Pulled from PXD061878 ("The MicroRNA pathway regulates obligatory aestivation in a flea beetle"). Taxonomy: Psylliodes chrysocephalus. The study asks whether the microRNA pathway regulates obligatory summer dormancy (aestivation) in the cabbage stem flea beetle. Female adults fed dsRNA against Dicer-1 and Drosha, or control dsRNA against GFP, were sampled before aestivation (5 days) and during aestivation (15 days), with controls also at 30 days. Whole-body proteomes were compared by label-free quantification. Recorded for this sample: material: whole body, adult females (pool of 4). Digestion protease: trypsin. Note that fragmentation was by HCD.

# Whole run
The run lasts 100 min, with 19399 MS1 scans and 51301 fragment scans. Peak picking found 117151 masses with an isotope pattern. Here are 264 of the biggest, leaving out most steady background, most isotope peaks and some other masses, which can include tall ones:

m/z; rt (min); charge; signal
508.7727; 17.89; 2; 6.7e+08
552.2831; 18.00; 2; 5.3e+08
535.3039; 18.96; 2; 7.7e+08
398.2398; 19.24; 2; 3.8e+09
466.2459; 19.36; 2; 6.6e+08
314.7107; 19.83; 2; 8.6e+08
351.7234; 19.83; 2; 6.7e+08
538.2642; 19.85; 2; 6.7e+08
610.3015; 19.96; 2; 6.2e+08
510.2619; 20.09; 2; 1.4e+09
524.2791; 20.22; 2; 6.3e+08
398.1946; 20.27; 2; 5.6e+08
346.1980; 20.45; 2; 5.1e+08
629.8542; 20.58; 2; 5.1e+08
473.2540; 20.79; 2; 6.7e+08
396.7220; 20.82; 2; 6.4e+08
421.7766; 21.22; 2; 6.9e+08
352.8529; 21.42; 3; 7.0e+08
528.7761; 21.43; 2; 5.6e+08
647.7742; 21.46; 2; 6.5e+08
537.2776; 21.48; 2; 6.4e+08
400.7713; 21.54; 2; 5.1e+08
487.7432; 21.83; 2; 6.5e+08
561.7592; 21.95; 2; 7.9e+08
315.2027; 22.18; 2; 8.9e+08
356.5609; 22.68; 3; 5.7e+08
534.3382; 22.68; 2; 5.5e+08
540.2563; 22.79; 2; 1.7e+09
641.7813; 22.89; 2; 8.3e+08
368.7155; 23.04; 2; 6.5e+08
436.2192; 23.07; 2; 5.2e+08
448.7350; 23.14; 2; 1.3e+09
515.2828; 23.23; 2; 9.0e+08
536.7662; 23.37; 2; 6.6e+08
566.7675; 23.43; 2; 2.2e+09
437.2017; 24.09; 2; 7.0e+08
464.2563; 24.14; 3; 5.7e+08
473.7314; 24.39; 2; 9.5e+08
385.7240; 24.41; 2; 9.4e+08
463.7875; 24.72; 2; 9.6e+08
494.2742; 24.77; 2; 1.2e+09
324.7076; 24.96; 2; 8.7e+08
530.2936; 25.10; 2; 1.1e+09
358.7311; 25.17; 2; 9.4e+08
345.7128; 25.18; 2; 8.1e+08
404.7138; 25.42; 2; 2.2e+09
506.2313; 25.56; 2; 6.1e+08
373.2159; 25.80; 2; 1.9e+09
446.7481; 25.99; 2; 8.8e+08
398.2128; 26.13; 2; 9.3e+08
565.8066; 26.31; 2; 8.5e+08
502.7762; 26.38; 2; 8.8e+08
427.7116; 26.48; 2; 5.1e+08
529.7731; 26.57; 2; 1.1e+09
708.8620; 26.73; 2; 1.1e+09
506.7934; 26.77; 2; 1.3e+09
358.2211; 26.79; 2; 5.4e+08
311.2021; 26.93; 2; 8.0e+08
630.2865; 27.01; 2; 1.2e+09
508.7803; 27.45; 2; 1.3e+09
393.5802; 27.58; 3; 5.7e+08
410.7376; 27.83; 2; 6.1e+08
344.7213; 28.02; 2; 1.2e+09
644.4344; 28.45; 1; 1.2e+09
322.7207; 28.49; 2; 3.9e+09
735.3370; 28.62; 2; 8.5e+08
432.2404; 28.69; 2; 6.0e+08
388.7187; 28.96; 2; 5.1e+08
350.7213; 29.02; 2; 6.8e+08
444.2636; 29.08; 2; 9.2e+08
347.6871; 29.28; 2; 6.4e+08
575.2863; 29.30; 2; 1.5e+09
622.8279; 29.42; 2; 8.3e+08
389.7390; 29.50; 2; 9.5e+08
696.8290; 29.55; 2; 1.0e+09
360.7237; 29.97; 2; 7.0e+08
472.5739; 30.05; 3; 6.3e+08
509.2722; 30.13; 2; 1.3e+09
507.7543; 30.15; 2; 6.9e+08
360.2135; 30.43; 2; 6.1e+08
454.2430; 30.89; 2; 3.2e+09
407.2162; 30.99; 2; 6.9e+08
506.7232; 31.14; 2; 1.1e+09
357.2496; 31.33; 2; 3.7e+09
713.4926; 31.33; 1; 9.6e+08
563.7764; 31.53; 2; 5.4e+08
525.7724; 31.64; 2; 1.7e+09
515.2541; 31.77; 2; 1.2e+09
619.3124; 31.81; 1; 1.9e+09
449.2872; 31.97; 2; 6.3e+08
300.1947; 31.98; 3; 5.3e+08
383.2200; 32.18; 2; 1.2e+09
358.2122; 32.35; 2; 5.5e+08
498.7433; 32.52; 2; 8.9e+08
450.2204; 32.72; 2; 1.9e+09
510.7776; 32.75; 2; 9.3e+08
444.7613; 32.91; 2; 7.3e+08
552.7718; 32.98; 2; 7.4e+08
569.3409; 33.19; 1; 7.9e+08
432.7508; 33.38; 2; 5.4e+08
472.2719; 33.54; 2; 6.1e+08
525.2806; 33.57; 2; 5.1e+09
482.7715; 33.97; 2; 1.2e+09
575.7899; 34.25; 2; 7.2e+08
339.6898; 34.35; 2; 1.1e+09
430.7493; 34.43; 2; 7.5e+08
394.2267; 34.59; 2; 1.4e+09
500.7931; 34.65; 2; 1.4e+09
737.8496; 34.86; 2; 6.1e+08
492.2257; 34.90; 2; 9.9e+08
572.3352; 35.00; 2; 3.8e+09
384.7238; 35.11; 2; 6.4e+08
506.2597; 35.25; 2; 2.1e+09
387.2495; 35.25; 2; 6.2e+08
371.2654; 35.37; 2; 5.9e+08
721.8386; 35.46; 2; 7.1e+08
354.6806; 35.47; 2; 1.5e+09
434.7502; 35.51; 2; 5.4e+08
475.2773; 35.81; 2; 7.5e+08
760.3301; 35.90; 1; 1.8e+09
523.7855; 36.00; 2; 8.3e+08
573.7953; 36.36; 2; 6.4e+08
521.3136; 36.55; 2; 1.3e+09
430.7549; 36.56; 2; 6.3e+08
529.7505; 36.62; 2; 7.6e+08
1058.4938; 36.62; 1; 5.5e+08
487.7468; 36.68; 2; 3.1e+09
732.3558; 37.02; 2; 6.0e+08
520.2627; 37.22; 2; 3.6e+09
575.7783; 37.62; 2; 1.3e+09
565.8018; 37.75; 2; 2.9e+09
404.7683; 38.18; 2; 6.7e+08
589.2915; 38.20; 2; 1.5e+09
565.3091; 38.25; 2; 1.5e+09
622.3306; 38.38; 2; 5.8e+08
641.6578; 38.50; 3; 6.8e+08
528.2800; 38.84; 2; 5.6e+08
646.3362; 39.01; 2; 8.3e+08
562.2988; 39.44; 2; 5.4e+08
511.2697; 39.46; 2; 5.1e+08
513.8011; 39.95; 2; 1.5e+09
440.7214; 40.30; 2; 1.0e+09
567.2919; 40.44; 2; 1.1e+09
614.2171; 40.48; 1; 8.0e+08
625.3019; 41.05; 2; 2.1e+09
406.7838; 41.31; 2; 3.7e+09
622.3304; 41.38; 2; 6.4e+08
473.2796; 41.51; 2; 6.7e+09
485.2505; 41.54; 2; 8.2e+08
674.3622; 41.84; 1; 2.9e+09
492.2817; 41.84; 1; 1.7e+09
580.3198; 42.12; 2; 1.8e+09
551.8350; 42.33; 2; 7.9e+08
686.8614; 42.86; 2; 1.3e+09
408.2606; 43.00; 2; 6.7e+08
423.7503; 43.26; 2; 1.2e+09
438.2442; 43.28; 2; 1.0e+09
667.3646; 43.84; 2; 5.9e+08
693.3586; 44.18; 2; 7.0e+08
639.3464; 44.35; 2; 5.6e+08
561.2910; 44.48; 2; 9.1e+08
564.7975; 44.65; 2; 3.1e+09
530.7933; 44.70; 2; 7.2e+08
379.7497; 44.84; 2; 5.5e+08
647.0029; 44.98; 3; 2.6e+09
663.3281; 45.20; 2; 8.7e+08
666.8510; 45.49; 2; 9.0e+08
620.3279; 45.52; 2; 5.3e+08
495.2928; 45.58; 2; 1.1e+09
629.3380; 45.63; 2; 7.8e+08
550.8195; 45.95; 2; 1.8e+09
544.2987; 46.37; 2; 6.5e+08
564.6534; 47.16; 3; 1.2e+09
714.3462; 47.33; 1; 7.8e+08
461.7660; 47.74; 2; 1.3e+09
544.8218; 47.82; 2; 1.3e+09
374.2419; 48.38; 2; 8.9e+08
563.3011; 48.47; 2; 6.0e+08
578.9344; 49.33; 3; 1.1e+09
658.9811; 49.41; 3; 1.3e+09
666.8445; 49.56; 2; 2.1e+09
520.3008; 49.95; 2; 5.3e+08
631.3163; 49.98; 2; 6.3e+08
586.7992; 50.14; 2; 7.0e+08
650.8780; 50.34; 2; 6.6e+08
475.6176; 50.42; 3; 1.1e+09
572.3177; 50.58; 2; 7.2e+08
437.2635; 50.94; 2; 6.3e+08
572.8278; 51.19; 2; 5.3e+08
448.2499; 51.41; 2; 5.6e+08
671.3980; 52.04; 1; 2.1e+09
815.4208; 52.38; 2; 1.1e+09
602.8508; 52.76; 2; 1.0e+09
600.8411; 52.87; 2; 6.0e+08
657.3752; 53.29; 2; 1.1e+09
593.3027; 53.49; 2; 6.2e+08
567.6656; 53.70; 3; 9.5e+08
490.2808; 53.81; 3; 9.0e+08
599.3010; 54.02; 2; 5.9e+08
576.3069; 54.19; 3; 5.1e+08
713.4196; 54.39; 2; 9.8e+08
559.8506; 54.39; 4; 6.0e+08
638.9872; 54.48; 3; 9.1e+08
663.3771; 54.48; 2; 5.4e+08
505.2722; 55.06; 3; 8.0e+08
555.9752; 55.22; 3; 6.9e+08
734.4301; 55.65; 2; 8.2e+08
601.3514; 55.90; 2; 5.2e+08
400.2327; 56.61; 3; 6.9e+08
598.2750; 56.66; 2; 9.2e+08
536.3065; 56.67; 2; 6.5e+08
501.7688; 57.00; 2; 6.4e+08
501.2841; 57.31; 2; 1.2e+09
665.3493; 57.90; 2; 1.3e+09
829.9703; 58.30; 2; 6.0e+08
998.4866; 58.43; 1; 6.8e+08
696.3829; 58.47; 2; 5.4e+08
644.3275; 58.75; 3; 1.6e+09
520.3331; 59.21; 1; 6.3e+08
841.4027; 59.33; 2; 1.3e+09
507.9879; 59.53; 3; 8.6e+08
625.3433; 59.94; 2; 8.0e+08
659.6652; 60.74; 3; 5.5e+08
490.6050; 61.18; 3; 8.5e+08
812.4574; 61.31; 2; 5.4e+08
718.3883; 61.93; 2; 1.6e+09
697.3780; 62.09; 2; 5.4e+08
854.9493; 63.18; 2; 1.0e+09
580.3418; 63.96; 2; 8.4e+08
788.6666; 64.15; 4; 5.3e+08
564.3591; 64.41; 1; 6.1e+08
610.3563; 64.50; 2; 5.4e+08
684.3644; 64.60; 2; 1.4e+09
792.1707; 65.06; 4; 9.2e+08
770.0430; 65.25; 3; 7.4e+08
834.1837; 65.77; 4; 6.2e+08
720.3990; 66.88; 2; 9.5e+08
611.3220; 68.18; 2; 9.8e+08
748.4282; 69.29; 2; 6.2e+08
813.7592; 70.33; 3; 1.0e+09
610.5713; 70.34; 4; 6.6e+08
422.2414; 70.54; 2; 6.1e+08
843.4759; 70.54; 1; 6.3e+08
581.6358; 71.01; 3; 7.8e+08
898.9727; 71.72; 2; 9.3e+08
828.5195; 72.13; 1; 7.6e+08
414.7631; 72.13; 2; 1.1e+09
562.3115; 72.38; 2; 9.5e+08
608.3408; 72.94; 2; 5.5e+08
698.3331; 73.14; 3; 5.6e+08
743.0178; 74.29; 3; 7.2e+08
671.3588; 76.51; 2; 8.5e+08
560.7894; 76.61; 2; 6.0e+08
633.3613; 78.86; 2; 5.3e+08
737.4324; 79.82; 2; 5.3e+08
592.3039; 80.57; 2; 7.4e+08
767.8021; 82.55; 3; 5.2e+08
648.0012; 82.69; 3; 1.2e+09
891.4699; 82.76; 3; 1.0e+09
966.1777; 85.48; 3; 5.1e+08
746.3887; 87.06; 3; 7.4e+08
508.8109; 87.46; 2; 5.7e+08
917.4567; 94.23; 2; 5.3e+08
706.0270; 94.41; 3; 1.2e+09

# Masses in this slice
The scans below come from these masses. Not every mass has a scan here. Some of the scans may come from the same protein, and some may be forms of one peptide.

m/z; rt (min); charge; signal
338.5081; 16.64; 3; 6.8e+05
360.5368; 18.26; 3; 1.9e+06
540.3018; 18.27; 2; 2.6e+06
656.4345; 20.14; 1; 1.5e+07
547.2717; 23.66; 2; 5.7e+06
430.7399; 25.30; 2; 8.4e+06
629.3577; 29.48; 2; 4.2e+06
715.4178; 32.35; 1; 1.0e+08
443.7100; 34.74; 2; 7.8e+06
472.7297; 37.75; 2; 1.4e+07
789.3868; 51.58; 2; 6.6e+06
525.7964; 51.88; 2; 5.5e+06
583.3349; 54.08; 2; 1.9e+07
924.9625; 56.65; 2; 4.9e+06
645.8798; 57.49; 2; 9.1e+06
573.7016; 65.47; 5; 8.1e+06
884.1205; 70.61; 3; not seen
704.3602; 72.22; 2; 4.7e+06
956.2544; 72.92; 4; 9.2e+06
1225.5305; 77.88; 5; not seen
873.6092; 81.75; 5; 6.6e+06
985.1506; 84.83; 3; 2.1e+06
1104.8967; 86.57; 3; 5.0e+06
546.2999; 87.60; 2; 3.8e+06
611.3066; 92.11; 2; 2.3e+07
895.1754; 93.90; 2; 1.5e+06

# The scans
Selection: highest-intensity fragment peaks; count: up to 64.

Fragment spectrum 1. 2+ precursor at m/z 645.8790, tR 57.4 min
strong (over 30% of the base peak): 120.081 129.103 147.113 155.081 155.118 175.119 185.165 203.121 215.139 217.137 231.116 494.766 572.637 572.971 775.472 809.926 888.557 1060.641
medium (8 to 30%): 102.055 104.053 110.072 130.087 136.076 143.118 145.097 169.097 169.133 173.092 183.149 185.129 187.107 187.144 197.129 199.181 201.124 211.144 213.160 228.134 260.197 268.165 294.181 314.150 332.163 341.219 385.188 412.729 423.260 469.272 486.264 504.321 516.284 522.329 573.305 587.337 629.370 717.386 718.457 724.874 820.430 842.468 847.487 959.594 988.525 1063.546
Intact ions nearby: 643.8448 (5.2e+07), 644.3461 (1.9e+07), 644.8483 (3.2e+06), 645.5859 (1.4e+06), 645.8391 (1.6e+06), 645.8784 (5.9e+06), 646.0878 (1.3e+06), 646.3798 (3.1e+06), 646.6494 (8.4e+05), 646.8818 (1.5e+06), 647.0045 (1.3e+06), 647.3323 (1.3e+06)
First choice: VMTALGPVVYLK, confident
Source protein: Partial AB-hydrolase lipase domain-containing protein (PSYICH_LOCUS6016, A0A9P0CMV8)
Fragment ions:
m/z 203.121: a2+
m/z 775.472: y7+
m/z 231.116: b2+
m/z 1060.641: y10+
m/z 888.557: y8+
m/z 147.113: y1+
m/z 129.103: y1-H2O+
m/z 718.457: y6+
m/z 959.594: y9+
m/z 136.076: Imm-Y
m/z 423.260: y3+
m/z 573.305: b6+
m/z 385.188: b4-H2O+
m/z 332.163: b3+
m/z 268.165: int. LGP
m/z 314.150: b3-H2O+
m/z 260.197: y2+
m/z 130.087: y1-NH3+
m/z 522.329: y4+
m/z 504.321: y4-H2O+
m/z 104.053: Imm-M
m/z 587.337: y11-H2O++
m/z 516.284: b5+

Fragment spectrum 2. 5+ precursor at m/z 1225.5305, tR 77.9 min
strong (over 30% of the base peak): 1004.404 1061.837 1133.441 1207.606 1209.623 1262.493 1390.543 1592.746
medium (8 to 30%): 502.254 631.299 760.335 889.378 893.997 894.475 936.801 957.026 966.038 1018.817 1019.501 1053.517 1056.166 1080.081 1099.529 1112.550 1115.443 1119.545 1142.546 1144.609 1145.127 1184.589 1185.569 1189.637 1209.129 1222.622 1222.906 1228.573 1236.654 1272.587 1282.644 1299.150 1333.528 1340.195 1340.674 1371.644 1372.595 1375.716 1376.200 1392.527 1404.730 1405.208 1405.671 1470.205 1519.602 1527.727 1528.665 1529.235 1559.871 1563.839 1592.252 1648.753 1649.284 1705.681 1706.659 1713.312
First choice: unidentified

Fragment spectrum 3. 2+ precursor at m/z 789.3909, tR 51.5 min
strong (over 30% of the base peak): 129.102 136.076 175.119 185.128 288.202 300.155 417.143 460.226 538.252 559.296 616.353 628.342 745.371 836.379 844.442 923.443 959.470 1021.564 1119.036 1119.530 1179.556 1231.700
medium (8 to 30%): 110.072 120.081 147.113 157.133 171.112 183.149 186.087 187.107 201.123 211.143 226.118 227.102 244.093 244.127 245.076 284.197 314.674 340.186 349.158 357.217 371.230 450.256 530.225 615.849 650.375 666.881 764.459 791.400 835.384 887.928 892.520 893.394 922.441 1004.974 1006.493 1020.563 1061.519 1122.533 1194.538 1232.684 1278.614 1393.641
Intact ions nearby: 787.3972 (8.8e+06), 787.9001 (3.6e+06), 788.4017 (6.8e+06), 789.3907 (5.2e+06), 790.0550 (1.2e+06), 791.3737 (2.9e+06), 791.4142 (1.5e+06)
First choice: LADVGYDVWVGNNR, confident
Source protein: Partial AB-hydrolase lipase domain-containing protein (PSYICH_LOCUS6016, A0A9P0CMV8)
Fragment ions:
m/z 300.155: b3+
m/z 1179.556: y10+
m/z 745.371: y6+
m/z 175.119: y1+
m/z 460.226: y4+
m/z 959.470: y8+
m/z 136.076: Imm-Y
m/z 559.296: y5+
m/z 844.442: y7+
m/z 185.128: b2+
m/z 1122.533: y9+
m/z 157.133: a2+
m/z 1393.641: y12+
m/z 1278.614: y11+

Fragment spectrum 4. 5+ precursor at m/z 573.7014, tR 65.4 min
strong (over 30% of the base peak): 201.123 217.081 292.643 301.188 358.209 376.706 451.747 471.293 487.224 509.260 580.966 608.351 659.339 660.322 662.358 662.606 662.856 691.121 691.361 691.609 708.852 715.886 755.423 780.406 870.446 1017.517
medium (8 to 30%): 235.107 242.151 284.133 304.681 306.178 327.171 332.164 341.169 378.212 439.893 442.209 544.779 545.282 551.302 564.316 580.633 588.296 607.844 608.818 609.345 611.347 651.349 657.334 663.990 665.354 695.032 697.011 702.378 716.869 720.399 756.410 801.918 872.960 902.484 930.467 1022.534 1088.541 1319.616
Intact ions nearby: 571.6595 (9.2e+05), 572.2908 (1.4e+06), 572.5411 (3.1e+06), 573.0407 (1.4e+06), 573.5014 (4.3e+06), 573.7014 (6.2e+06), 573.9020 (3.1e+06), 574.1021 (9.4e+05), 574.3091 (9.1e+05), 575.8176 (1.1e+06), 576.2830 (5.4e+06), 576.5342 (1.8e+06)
First choice: TDNRPPVLVMHGLLGSSADFFHIGPGK picked at isotope +2, confident
Source protein: Partial AB-hydrolase lipase domain-containing protein (PSYICH_LOCUS6016, A0A9P0CMV8)
Fragment ions:
m/z 358.209: y4+
m/z 608.351: y6+
m/z 660.322: y13++
m/z 471.293: y5+
m/z 292.643: b5++
m/z 755.423: y7+
m/z 217.081: b2+
m/z 659.339: b12++
m/z 301.188: y3+
m/z 451.747: y8++
m/z 1017.517: y9+
m/z 487.224: b4+
m/z 715.886: b13++
m/z 580.966: y17+++ isotope
m/z 870.446: y17++
m/z 780.406: b7+
m/z 509.260: y9++
m/z 902.484: y8+
m/z 716.869: y14++
m/z 801.918: y16++
m/z 341.169: b6++
m/z 580.633: y17+++
m/z 695.032: y20+++
m/z 545.282: y10++ isotope
m/z 304.681: y6++
m/z 588.296: y11++
m/z 544.779: y10++
m/z 378.212: y7++
m/z 332.164: b6-H2O++
m/z 439.893: b12+++
m/z 235.107: b4-H2O++
m/z 284.133: b5-NH3++
m/z 1088.541: y10+
m/z 657.334: y19+++

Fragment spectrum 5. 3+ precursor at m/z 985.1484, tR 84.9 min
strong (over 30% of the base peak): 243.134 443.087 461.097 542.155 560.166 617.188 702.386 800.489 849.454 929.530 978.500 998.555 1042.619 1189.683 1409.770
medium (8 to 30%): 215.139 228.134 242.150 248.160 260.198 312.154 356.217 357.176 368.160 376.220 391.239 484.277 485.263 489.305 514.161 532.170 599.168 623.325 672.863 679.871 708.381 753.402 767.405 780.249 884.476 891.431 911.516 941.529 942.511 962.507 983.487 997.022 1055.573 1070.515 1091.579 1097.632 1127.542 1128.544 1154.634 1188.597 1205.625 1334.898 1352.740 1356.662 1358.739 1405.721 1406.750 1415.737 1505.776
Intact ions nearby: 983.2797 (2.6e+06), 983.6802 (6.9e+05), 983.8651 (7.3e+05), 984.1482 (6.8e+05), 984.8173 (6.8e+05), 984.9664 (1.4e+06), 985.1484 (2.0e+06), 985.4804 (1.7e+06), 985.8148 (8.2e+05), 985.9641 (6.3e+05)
First choice: unidentified

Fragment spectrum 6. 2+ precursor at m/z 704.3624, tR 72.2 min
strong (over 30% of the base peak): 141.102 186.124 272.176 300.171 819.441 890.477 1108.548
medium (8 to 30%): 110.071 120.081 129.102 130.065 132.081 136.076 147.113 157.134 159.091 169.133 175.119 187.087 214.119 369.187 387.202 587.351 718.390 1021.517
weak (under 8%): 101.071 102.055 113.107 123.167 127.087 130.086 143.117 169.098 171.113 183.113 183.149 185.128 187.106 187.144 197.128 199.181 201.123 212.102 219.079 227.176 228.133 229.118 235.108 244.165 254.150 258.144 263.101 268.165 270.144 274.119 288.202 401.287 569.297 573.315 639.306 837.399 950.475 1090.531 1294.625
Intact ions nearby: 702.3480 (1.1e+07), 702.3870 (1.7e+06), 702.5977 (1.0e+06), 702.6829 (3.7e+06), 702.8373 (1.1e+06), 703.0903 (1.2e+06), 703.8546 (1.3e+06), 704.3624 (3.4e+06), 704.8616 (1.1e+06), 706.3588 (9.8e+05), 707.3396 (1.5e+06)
First choice: LWSMATMGELLR, confident
Source protein: Cilia- and flagella-associated protein 52 (PSYICH_LOCUS9666, A0A9P0GGA7)
Fragment ions:
m/z 1108.548: y10+
m/z 272.176: a2+
m/z 300.171: b2+
m/z 890.477: y8+
m/z 819.441: y7+
m/z 159.091: Imm-W
m/z 1021.517: y9+
m/z 387.202: b3+
m/z 587.351: y5+
m/z 175.119: y1+
m/z 718.390: y6+
m/z 1090.531: y10-H2O+
m/z 102.055: Imm-E
m/z 199.181: int. LL-CO
m/z 274.119: int. WS
m/z 401.287: y3+
m/z 288.202: y2+
m/z 1294.625: y11+
m/z 219.079: int. SM
m/z 227.176: int. LL
m/z 639.306: y11-NH3++

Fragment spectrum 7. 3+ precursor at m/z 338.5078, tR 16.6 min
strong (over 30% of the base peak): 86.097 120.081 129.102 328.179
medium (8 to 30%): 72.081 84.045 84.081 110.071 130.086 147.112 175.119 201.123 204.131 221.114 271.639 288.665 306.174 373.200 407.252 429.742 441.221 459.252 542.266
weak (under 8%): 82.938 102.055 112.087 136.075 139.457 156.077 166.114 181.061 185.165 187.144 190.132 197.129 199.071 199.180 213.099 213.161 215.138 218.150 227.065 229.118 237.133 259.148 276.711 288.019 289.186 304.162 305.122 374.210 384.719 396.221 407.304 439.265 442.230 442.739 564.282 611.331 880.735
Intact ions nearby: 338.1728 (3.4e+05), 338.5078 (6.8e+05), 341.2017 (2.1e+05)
First choice: EDILTHER picked at isotope +1, confident
Source protein: Carboxylesterase type B domain-containing protein (PSYICH_LOCUS6585, A0A9P0CVS5)
Fragment ions:
m/z 86.097: Imm-L/I
m/z 328.179: y5++
m/z 271.639: y4++
m/z 84.045: Imm-E-H2O
m/z 221.114: y3++
m/z 110.071: Imm-H
m/z 542.266: y4+
m/z 175.119: y1+
m/z 441.221: y3+
m/z 102.055: a1+
m/z 442.230: y7++
m/z 384.719: y6++
m/z 304.162: y2+
m/z 112.087: Imm-R-NH3
m/z 227.065: b2-H2O+

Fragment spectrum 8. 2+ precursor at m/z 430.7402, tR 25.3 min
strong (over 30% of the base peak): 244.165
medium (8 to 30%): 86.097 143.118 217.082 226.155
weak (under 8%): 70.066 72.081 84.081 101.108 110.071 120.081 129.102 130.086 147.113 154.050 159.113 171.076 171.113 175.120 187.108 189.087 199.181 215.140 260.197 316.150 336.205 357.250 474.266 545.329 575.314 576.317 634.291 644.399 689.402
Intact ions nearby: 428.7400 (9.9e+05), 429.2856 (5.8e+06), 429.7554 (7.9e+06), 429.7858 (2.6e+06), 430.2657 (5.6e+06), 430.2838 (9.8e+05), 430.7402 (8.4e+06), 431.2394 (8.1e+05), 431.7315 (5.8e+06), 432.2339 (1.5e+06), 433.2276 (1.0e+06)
First choice: SEVLGDLK, possible
Source protein: Carboxylesterase type B domain-containing protein (PSYICH_LOCUS6585, A0A9P0CVS5), if the peptide is right
Fragment ions:
m/z 86.097: Imm-L/I
m/z 217.082: b2+
m/z 189.087: a2+
m/z 129.102: y1-H2O+
m/z 147.113: y1+
m/z 260.197: y2+
m/z 72.081: Imm-V
m/z 545.329: y5+
m/z 84.081: Imm-K-NH3
m/z 644.399: y6+
m/z 130.086: y1-NH3+
m/z 316.150: b3+
m/z 101.108: Imm-K

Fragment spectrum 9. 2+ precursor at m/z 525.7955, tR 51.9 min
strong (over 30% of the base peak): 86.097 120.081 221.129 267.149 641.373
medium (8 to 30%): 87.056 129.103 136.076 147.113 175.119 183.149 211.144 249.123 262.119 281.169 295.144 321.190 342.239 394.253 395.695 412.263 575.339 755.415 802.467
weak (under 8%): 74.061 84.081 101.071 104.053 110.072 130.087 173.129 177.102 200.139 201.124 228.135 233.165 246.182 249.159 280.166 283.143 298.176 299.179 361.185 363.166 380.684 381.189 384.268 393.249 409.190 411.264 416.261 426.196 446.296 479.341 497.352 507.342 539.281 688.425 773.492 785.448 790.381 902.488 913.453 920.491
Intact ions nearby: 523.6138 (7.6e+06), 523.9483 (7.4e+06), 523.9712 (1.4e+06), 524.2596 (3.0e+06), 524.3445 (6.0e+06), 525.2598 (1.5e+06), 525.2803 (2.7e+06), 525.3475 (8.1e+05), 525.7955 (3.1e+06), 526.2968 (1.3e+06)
First choice: TFNIESLVK, confident
Source protein: Partial AB-hydrolase lipase domain-containing protein (PSYICH_LOCUS6016, A0A9P0CMV8)
Fragment ions:
m/z 221.129: a2+
m/z 120.081: Imm-F
m/z 86.097: Imm-L/I
m/z 802.467: y7+
m/z 342.239: y3-NH3+
m/z 249.123: b2+
m/z 262.119: int. FN
m/z 575.339: y5+
m/z 147.113: y1+
m/z 87.056: Imm-N
m/z 129.103: y1-H2O+
m/z 446.296: y4+
m/z 688.425: y6+
m/z 173.129: int. SL-CO
m/z 74.061: a1+
m/z 246.182: y2+
m/z 200.139: int. NI-CO
m/z 201.124: int. SL
m/z 228.135: int. NI
m/z 785.448: y7-NH3+
m/z 130.087: y1-NH3+
m/z 363.166: b3+
m/z 84.081: Imm-K-NH3

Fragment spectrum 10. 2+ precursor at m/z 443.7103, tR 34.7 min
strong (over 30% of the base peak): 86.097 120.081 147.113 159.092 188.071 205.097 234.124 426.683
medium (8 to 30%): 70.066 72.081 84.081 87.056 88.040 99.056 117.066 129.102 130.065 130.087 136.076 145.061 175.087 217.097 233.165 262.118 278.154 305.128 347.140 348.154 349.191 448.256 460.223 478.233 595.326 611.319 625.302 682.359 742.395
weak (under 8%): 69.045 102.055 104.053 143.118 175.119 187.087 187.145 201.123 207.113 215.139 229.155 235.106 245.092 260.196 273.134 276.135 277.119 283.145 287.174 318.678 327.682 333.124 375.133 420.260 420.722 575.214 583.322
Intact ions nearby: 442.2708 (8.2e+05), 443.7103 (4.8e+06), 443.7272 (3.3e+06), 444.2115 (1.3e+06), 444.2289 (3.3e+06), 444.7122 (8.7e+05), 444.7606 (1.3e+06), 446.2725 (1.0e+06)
First choice: NFFEAMK, confident
Source protein: Major facilitator superfamily (MFS) profile domain-containing protein (PSYICH_LOCUS11825, A0A9P0D9D0)
Fragment ions:
m/z 120.081: Imm-F
m/z 234.124: a2+
m/z 147.113: y1+
m/z 625.302: y5+
m/z 478.233: y4+
m/z 129.102: y1-H2O+
m/z 349.191: y3+
m/z 278.154: y2+
m/z 84.081: Imm-K-NH3
m/z 130.087: y1-NH3+
m/z 87.056: a1+
m/z 348.154: int. FEA
m/z 262.118: b2+
m/z 460.223: y4-H2O+
m/z 245.092: b2-NH3+
m/z 102.055: Imm-E
m/z 104.053: Imm-M

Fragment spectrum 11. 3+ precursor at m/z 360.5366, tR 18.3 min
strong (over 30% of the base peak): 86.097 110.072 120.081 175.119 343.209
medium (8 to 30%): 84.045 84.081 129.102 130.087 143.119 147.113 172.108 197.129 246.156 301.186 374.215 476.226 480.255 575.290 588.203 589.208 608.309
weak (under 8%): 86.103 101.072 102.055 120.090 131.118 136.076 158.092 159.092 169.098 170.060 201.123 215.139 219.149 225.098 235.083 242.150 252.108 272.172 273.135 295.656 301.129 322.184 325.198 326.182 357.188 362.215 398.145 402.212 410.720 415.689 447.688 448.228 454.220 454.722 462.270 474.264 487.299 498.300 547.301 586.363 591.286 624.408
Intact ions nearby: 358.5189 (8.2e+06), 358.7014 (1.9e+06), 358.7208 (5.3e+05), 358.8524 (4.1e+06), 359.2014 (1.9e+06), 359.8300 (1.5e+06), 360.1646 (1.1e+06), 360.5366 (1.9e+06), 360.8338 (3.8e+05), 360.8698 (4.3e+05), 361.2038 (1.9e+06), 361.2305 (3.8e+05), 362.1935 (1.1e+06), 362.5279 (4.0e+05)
First choice: ELNHVLQAR, confident
Source protein: Partial AB-hydrolase lipase domain-containing protein (PSYICH_LOCUS6016, A0A9P0CMV8)
Fragment ions:
m/z 86.097: Imm-L/I
m/z 175.119: y1+
m/z 110.072: Imm-H
m/z 246.156: y2+
m/z 374.215: y3+
m/z 476.226: b4-H2O+
m/z 84.045: Imm-E-H2O
m/z 575.290: b5-H2O+
m/z 357.188: y3-NH3+
m/z 487.299: y4+
m/z 362.215: y6++
m/z 410.720: y7-NH3++
m/z 101.072: Imm-Q
m/z 215.139: a2+
m/z 586.363: y5+
m/z 158.092: y1-NH3+
m/z 102.055: a1+

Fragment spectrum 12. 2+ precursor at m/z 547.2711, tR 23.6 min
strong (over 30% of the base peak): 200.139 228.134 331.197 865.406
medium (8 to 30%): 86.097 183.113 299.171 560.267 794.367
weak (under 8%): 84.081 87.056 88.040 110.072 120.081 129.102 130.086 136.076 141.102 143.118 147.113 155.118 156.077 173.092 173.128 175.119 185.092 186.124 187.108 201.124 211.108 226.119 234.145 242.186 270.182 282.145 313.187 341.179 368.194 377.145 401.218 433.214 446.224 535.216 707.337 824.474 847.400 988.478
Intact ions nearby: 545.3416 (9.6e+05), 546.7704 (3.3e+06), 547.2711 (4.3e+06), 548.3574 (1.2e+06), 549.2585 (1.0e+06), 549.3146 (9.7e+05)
First choice: NIASFGGDPSK picked at isotope +1, confident
Source protein: Carboxylesterase type B domain-containing protein (PSYICH_LOCUS6585, A0A9P0CVS5)
Fragment ions:
m/z 200.139: a2+
m/z 331.197: y3+
m/z 865.406: y9+
m/z 228.134: b2+
m/z 86.097: Imm-L/I
m/z 794.367: y8+
m/z 560.267: y6+
m/z 299.171: b3+
m/z 129.102: y1-H2O+
m/z 707.337: y7+
m/z 88.040: Imm-D
m/z 147.113: y1+
m/z 234.145: y2+
m/z 84.081: Imm-K-NH3
m/z 313.187: y3-H2O+
m/z 211.108: b2-NH3+
m/z 120.081: Imm-F
m/z 282.145: b3-NH3+
m/z 847.400: y9-H2O+
m/z 130.086: y1-NH3+
m/z 446.224: y4+
m/z 377.145: int. FGGD
m/z 368.194: b4-H2O+
m/z 87.056: a1+
m/z 185.092: int. PS

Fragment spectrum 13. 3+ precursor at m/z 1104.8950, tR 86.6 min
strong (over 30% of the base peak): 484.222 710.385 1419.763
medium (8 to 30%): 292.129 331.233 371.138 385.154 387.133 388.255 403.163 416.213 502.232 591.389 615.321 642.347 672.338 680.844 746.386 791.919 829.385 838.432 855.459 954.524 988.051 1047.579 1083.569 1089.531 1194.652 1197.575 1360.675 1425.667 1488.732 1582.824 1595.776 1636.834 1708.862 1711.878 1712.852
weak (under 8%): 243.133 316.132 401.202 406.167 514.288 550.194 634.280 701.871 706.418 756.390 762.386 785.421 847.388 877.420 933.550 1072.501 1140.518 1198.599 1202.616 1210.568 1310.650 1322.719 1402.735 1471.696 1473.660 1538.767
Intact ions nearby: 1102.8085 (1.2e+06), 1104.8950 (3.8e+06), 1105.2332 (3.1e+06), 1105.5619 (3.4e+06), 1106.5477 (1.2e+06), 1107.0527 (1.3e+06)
First choice: LASELQNVVENYQIEYPQFNNLDFLLAK, confident
Source protein: Partial AB-hydrolase lipase domain-containing protein (PSYICH_LOCUS6016, A0A9P0CMV8)
Fragment ions:
m/z 1419.763: y12+
m/z 710.385: y12++
m/z 855.459: b8+
m/z 1194.652: y10+
m/z 791.919: y13++
m/z 1582.824: y13+
m/z 954.524: b9+
m/z 1047.579: y9+
m/z 1360.675: b12+
m/z 838.432: b8-NH3+
m/z 1711.878: y14+
m/z 331.233: y3+
m/z 292.129: int. YQ
m/z 1488.732: b13+
m/z 591.389: y5+
m/z 642.347: b6+
m/z 1712.852: b15-H2O+
m/z 1083.569: b10+
m/z 1322.719: y11+
m/z 933.550: y8+
m/z 706.418: y6+
m/z 243.133: int. EL
m/z 701.871: y12-NH3++
m/z 756.390: b7+
m/z 1402.735: y12-NH3+
m/z 514.288: b5+
m/z 1471.696: b13-NH3+
m/z 401.202: b4+

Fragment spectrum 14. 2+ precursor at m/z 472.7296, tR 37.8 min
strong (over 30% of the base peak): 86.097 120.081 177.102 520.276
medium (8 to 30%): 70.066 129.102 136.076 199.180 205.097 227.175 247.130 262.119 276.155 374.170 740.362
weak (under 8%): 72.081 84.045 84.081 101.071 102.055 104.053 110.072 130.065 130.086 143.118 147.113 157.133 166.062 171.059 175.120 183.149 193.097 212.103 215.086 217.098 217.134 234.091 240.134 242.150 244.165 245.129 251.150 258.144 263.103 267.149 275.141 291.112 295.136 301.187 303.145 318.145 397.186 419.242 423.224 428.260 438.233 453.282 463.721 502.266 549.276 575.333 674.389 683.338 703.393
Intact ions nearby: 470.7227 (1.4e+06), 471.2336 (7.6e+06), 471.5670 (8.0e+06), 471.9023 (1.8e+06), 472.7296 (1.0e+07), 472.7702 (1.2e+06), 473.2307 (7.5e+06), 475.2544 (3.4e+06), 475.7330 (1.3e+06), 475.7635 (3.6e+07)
First choice: GFGYPFEK, confident
Source protein: Partial AB-hydrolase lipase domain-containing protein (PSYICH_LOCUS6016, A0A9P0CMV8)
Fragment ions:
m/z 177.102: a2+
m/z 120.081: Imm-F
m/z 520.276: y4+
m/z 205.097: b2+
m/z 740.362: y6+
m/z 70.066: Imm-P
m/z 136.076: Imm-Y
m/z 262.119: b3+
m/z 374.170: int. PFE
m/z 129.102: y1-H2O+
m/z 276.155: y2+
m/z 147.113: y1+
m/z 245.129: int. PF
m/z 217.134: int. PF-CO
m/z 258.144: y2-H2O+
m/z 84.081: Imm-K-NH3
m/z 463.721: p-H2O++
m/z 318.145: int. GYP
m/z 423.224: y3+
m/z 102.055: Imm-E
m/z 130.086: y1-NH3+
m/z 683.338: y5+
m/z 502.266: y4-H2O+
m/z 84.045: Imm-E-H2O

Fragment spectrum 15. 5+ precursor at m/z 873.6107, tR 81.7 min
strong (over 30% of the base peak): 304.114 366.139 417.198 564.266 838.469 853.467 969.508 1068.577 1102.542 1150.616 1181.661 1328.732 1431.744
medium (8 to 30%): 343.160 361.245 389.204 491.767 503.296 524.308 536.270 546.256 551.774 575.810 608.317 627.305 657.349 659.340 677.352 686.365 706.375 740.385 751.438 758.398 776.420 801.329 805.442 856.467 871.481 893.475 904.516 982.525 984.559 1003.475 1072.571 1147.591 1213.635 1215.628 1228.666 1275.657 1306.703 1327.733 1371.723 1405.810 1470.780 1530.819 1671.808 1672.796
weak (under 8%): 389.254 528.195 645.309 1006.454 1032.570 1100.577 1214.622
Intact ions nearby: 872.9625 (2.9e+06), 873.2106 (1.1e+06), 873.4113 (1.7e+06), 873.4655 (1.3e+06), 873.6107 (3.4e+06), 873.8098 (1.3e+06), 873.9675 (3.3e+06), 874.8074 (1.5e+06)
First choice: no peptide assigned

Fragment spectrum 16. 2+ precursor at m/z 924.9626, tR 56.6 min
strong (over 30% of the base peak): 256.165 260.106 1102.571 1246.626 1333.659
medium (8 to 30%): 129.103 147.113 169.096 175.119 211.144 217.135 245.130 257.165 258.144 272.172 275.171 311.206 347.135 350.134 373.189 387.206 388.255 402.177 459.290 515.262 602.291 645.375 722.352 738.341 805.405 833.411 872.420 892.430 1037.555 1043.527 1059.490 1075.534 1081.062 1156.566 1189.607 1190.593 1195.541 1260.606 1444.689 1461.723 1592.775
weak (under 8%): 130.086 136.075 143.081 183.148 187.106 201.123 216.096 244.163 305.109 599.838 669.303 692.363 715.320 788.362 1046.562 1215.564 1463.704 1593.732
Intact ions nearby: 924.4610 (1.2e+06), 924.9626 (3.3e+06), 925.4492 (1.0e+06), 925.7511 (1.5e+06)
First choice: AAIMQSGSPLSC[+57.0215]WALQK picked at isotope +1, confident
Source protein: Carboxylesterase type B domain-containing protein (PSYICH_LOCUS6585, A0A9P0CVS5)
Fragment ions:
m/z 256.165: b3+
m/z 1102.571: y9+
m/z 1333.659: y12+
m/z 1246.626: y11+
m/z 260.106: int. MQ
m/z 892.430: y7+
m/z 459.290: y4+
m/z 1189.607: y10+
m/z 1444.689: y13-NH3+
m/z 147.113: y1+
m/z 387.206: b4+
m/z 275.171: y2+
m/z 388.255: y3+
m/z 258.144: y2-NH3+
m/z 211.144: int. PL
m/z 1461.723: y13+
m/z 645.375: y5+
m/z 129.103: y1-H2O+
m/z 805.405: y6+
m/z 1592.775: y14+
m/z 373.189: int. IMQ
m/z 722.352: y13-H2O++
m/z 245.130: int. IM
m/z 217.135: int. IM-CO
m/z 1043.527: b11+
m/z 602.291: b6+
m/z 515.262: b5+
m/z 216.096: int. QS
m/z 130.086: y1-NH3+
m/z 183.148: int. PL-CO
m/z 201.123: int. LS
m/z 143.081: b2+
m/z 788.362: y6-NH3+
m/z 715.320: int. PLSC[+57.0215]WA

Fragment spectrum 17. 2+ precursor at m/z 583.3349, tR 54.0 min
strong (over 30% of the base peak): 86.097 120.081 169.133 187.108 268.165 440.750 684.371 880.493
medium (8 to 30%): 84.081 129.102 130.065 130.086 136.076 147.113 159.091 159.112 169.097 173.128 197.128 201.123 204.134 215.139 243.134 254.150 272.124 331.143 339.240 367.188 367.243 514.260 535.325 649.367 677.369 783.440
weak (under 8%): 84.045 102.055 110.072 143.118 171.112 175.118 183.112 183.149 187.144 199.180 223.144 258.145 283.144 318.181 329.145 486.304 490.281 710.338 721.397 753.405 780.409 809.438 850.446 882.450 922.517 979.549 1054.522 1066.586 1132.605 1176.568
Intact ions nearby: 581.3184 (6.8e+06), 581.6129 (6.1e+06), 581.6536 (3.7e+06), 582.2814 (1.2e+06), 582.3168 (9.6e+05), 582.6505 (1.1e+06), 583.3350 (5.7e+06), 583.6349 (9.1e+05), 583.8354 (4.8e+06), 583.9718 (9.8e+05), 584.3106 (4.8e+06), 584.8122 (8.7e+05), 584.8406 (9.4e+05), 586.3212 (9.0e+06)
First choice: VSVPVGIFYGK, confident
Source protein: Partial AB-hydrolase lipase domain-containing protein (PSYICH_LOCUS6016, A0A9P0CMV8)
Fragment ions:
m/z 880.493: y8+
m/z 86.097: Imm-L/I
m/z 440.750: y8++
m/z 684.371: y6+
m/z 268.165: b3-H2O+
m/z 169.133: int. VP-CO
m/z 187.108: b2+
m/z 120.081: Imm-F
m/z 197.128: int. VP
m/z 514.260: y4+
m/z 129.102: y1-H2O+
m/z 169.097: b2-H2O+
m/z 783.440: y7+
m/z 147.113: y1+
m/z 136.076: Imm-Y
m/z 159.112: a2+
m/z 204.134: y2+
m/z 254.150: int. PVG
m/z 677.369: int. PVGIFY
m/z 84.081: Imm-K-NH3
m/z 130.086: y1-NH3+
m/z 1066.586: y10+
m/z 143.118: int. GI-CO
m/z 171.112: int. GI
m/z 318.181: int. GIF
m/z 490.281: y9++
Likely co-fragmented peptide: VGDIMGGLFQK (2+), giving b3+ 272.124, y4+ 535.325, y6+ 649.367, y7+ 780.409

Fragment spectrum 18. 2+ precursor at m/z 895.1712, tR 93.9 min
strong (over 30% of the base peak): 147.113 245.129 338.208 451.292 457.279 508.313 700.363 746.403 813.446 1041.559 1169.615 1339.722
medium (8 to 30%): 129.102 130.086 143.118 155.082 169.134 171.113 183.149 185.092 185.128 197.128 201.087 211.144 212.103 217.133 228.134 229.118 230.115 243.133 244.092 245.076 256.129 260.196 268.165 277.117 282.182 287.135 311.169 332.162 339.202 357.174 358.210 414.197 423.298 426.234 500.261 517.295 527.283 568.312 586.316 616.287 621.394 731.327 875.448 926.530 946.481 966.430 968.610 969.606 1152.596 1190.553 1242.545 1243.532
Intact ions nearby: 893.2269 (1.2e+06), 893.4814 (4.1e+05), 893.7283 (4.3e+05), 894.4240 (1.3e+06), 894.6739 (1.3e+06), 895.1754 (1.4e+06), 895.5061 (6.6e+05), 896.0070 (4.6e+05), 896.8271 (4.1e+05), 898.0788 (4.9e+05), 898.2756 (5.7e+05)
First choice: no peptide assigned

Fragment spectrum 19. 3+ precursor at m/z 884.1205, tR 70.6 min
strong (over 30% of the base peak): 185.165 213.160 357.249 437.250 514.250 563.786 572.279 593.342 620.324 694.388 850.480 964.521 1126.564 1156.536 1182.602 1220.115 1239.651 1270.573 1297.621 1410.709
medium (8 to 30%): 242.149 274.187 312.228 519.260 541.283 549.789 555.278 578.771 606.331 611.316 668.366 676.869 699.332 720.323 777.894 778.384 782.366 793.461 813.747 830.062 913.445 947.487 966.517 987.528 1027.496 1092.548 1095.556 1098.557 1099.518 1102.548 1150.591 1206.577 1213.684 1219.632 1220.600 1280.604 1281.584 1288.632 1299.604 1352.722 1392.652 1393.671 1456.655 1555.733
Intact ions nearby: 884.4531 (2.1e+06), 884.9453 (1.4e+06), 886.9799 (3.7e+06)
First choice: unknown

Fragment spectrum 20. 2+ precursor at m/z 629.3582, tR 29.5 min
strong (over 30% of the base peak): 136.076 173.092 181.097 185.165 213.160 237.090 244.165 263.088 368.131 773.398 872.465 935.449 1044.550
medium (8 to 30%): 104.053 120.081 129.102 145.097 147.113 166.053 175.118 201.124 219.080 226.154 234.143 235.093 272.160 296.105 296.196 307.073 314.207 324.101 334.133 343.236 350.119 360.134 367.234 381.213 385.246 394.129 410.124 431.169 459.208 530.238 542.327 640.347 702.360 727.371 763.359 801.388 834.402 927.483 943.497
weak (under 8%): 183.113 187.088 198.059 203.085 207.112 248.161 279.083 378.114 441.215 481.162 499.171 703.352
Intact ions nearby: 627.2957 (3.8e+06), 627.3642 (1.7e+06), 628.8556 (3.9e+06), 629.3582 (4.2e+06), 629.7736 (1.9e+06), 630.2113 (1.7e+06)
First choice: unknown

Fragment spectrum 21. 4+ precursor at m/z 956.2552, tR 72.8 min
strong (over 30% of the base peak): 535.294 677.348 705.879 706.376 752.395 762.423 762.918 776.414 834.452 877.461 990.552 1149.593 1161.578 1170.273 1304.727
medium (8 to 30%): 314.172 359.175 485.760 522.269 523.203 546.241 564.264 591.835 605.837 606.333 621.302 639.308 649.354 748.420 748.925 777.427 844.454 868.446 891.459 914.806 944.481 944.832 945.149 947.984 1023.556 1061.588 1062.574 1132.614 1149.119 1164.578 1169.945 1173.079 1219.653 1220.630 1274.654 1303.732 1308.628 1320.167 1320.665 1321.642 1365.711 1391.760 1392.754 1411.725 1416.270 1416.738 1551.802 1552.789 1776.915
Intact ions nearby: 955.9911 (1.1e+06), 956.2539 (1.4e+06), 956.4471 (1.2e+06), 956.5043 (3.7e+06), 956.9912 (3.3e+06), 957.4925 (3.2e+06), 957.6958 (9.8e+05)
First choice: no confident match

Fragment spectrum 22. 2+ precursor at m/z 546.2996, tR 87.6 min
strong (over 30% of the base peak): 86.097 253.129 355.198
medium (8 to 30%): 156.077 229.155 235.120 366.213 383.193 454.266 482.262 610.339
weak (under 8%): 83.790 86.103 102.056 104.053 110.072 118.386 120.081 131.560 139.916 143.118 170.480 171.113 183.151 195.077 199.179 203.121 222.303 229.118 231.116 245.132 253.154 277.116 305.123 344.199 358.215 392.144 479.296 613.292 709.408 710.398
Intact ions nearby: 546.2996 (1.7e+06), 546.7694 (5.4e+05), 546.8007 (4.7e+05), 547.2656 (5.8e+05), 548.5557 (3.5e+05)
First choice: unidentified

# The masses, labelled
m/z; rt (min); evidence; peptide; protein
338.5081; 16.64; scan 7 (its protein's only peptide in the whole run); EDILTHER picked at isotope +1; Carboxylesterase type B domain-containing protein (A0A9P0CVS5) (rests on one peptide)
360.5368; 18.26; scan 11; ELNHVLQAR; Partial AB-hydrolase lipase domain-containing protein (A0A9P0CMV8)
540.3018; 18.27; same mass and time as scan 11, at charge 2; ELNHVLQAR; Partial AB-hydrolase lipase domain-containing protein (A0A9P0CMV8)
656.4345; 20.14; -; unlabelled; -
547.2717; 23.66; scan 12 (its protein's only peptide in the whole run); NIASFGGDPSK picked at isotope +1; Carboxylesterase type B domain-containing protein (A0A9P0CVS5) (rests on one peptide)
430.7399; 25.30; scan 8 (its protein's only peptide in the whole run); SEVLGDLK (uncertain); Carboxylesterase type B domain-containing protein (A0A9P0CVS5), if the peptide is right (rests on one peptide)
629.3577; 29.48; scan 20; unlabelled; -
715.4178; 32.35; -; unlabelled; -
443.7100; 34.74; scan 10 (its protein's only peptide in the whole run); NFFEAMK; Major facilitator superfamily (MFS) profile domain-containing protein (A0A9P0D9D0) (rests on one peptide)
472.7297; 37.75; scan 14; GFGYPFEK; Partial AB-hydrolase lipase domain-containing protein (A0A9P0CMV8)
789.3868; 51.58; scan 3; LADVGYDVWVGNNR; Partial AB-hydrolase lipase domain-containing protein (A0A9P0CMV8)
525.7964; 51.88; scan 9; TFNIESLVK; Partial AB-hydrolase lipase domain-containing protein (A0A9P0CMV8)
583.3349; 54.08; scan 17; VSVPVGIFYGK; Partial AB-hydrolase lipase domain-containing protein (A0A9P0CMV8)
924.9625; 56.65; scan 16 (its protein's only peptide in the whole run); AAIMQSGSPLSC[+57.0215]WALQK picked at isotope +1; Carboxylesterase type B domain-containing protein (A0A9P0CVS5) (rests on one peptide)
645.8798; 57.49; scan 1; VMTALGPVVYLK; Partial AB-hydrolase lipase domain-containing protein (A0A9P0CMV8)
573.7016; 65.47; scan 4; TDNRPPVLVMHGLLGSSADFFHIGPGK picked at isotope +2; Partial AB-hydrolase lipase domain-containing protein (A0A9P0CMV8)
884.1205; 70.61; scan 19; unlabelled; -
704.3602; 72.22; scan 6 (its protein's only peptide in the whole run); LWSMATMGELLR; Cilia- and flagella-associated protein 52 (A0A9P0GGA7) (rests on one peptide)
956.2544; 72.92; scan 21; unlabelled; -
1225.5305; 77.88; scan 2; unlabelled; -
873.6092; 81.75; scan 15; unlabelled; -
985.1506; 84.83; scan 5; unlabelled; -
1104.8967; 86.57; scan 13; LASELQNVVENYQIEYPQFNNLDFLLAK; Partial AB-hydrolase lipase domain-containing protein (A0A9P0CMV8)
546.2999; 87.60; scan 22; unlabelled; -
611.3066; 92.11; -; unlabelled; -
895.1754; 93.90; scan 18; unlabelled; -

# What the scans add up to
- Scans 1, 3, 4, 9, 11, 13, 14 and 17: 8 peptides of Partial AB-hydrolase lipase domain-containing protein (PSYICH_LOCUS6016, A0A9P0CMV8). These scans cover residues 39-55, 80-106, 112-125, 201-212, 302-310, 341-351 and 364-391 of its 476 residues.
- Scans 7, 12 and 16: 3 peptides of Carboxylesterase type B domain-containing protein (PSYICH_LOCUS6585, A0A9P0CVS5). These scans cover residues 67-77, 105-121 and 360-367 of its 438 residues. Scan 8 may belong here too.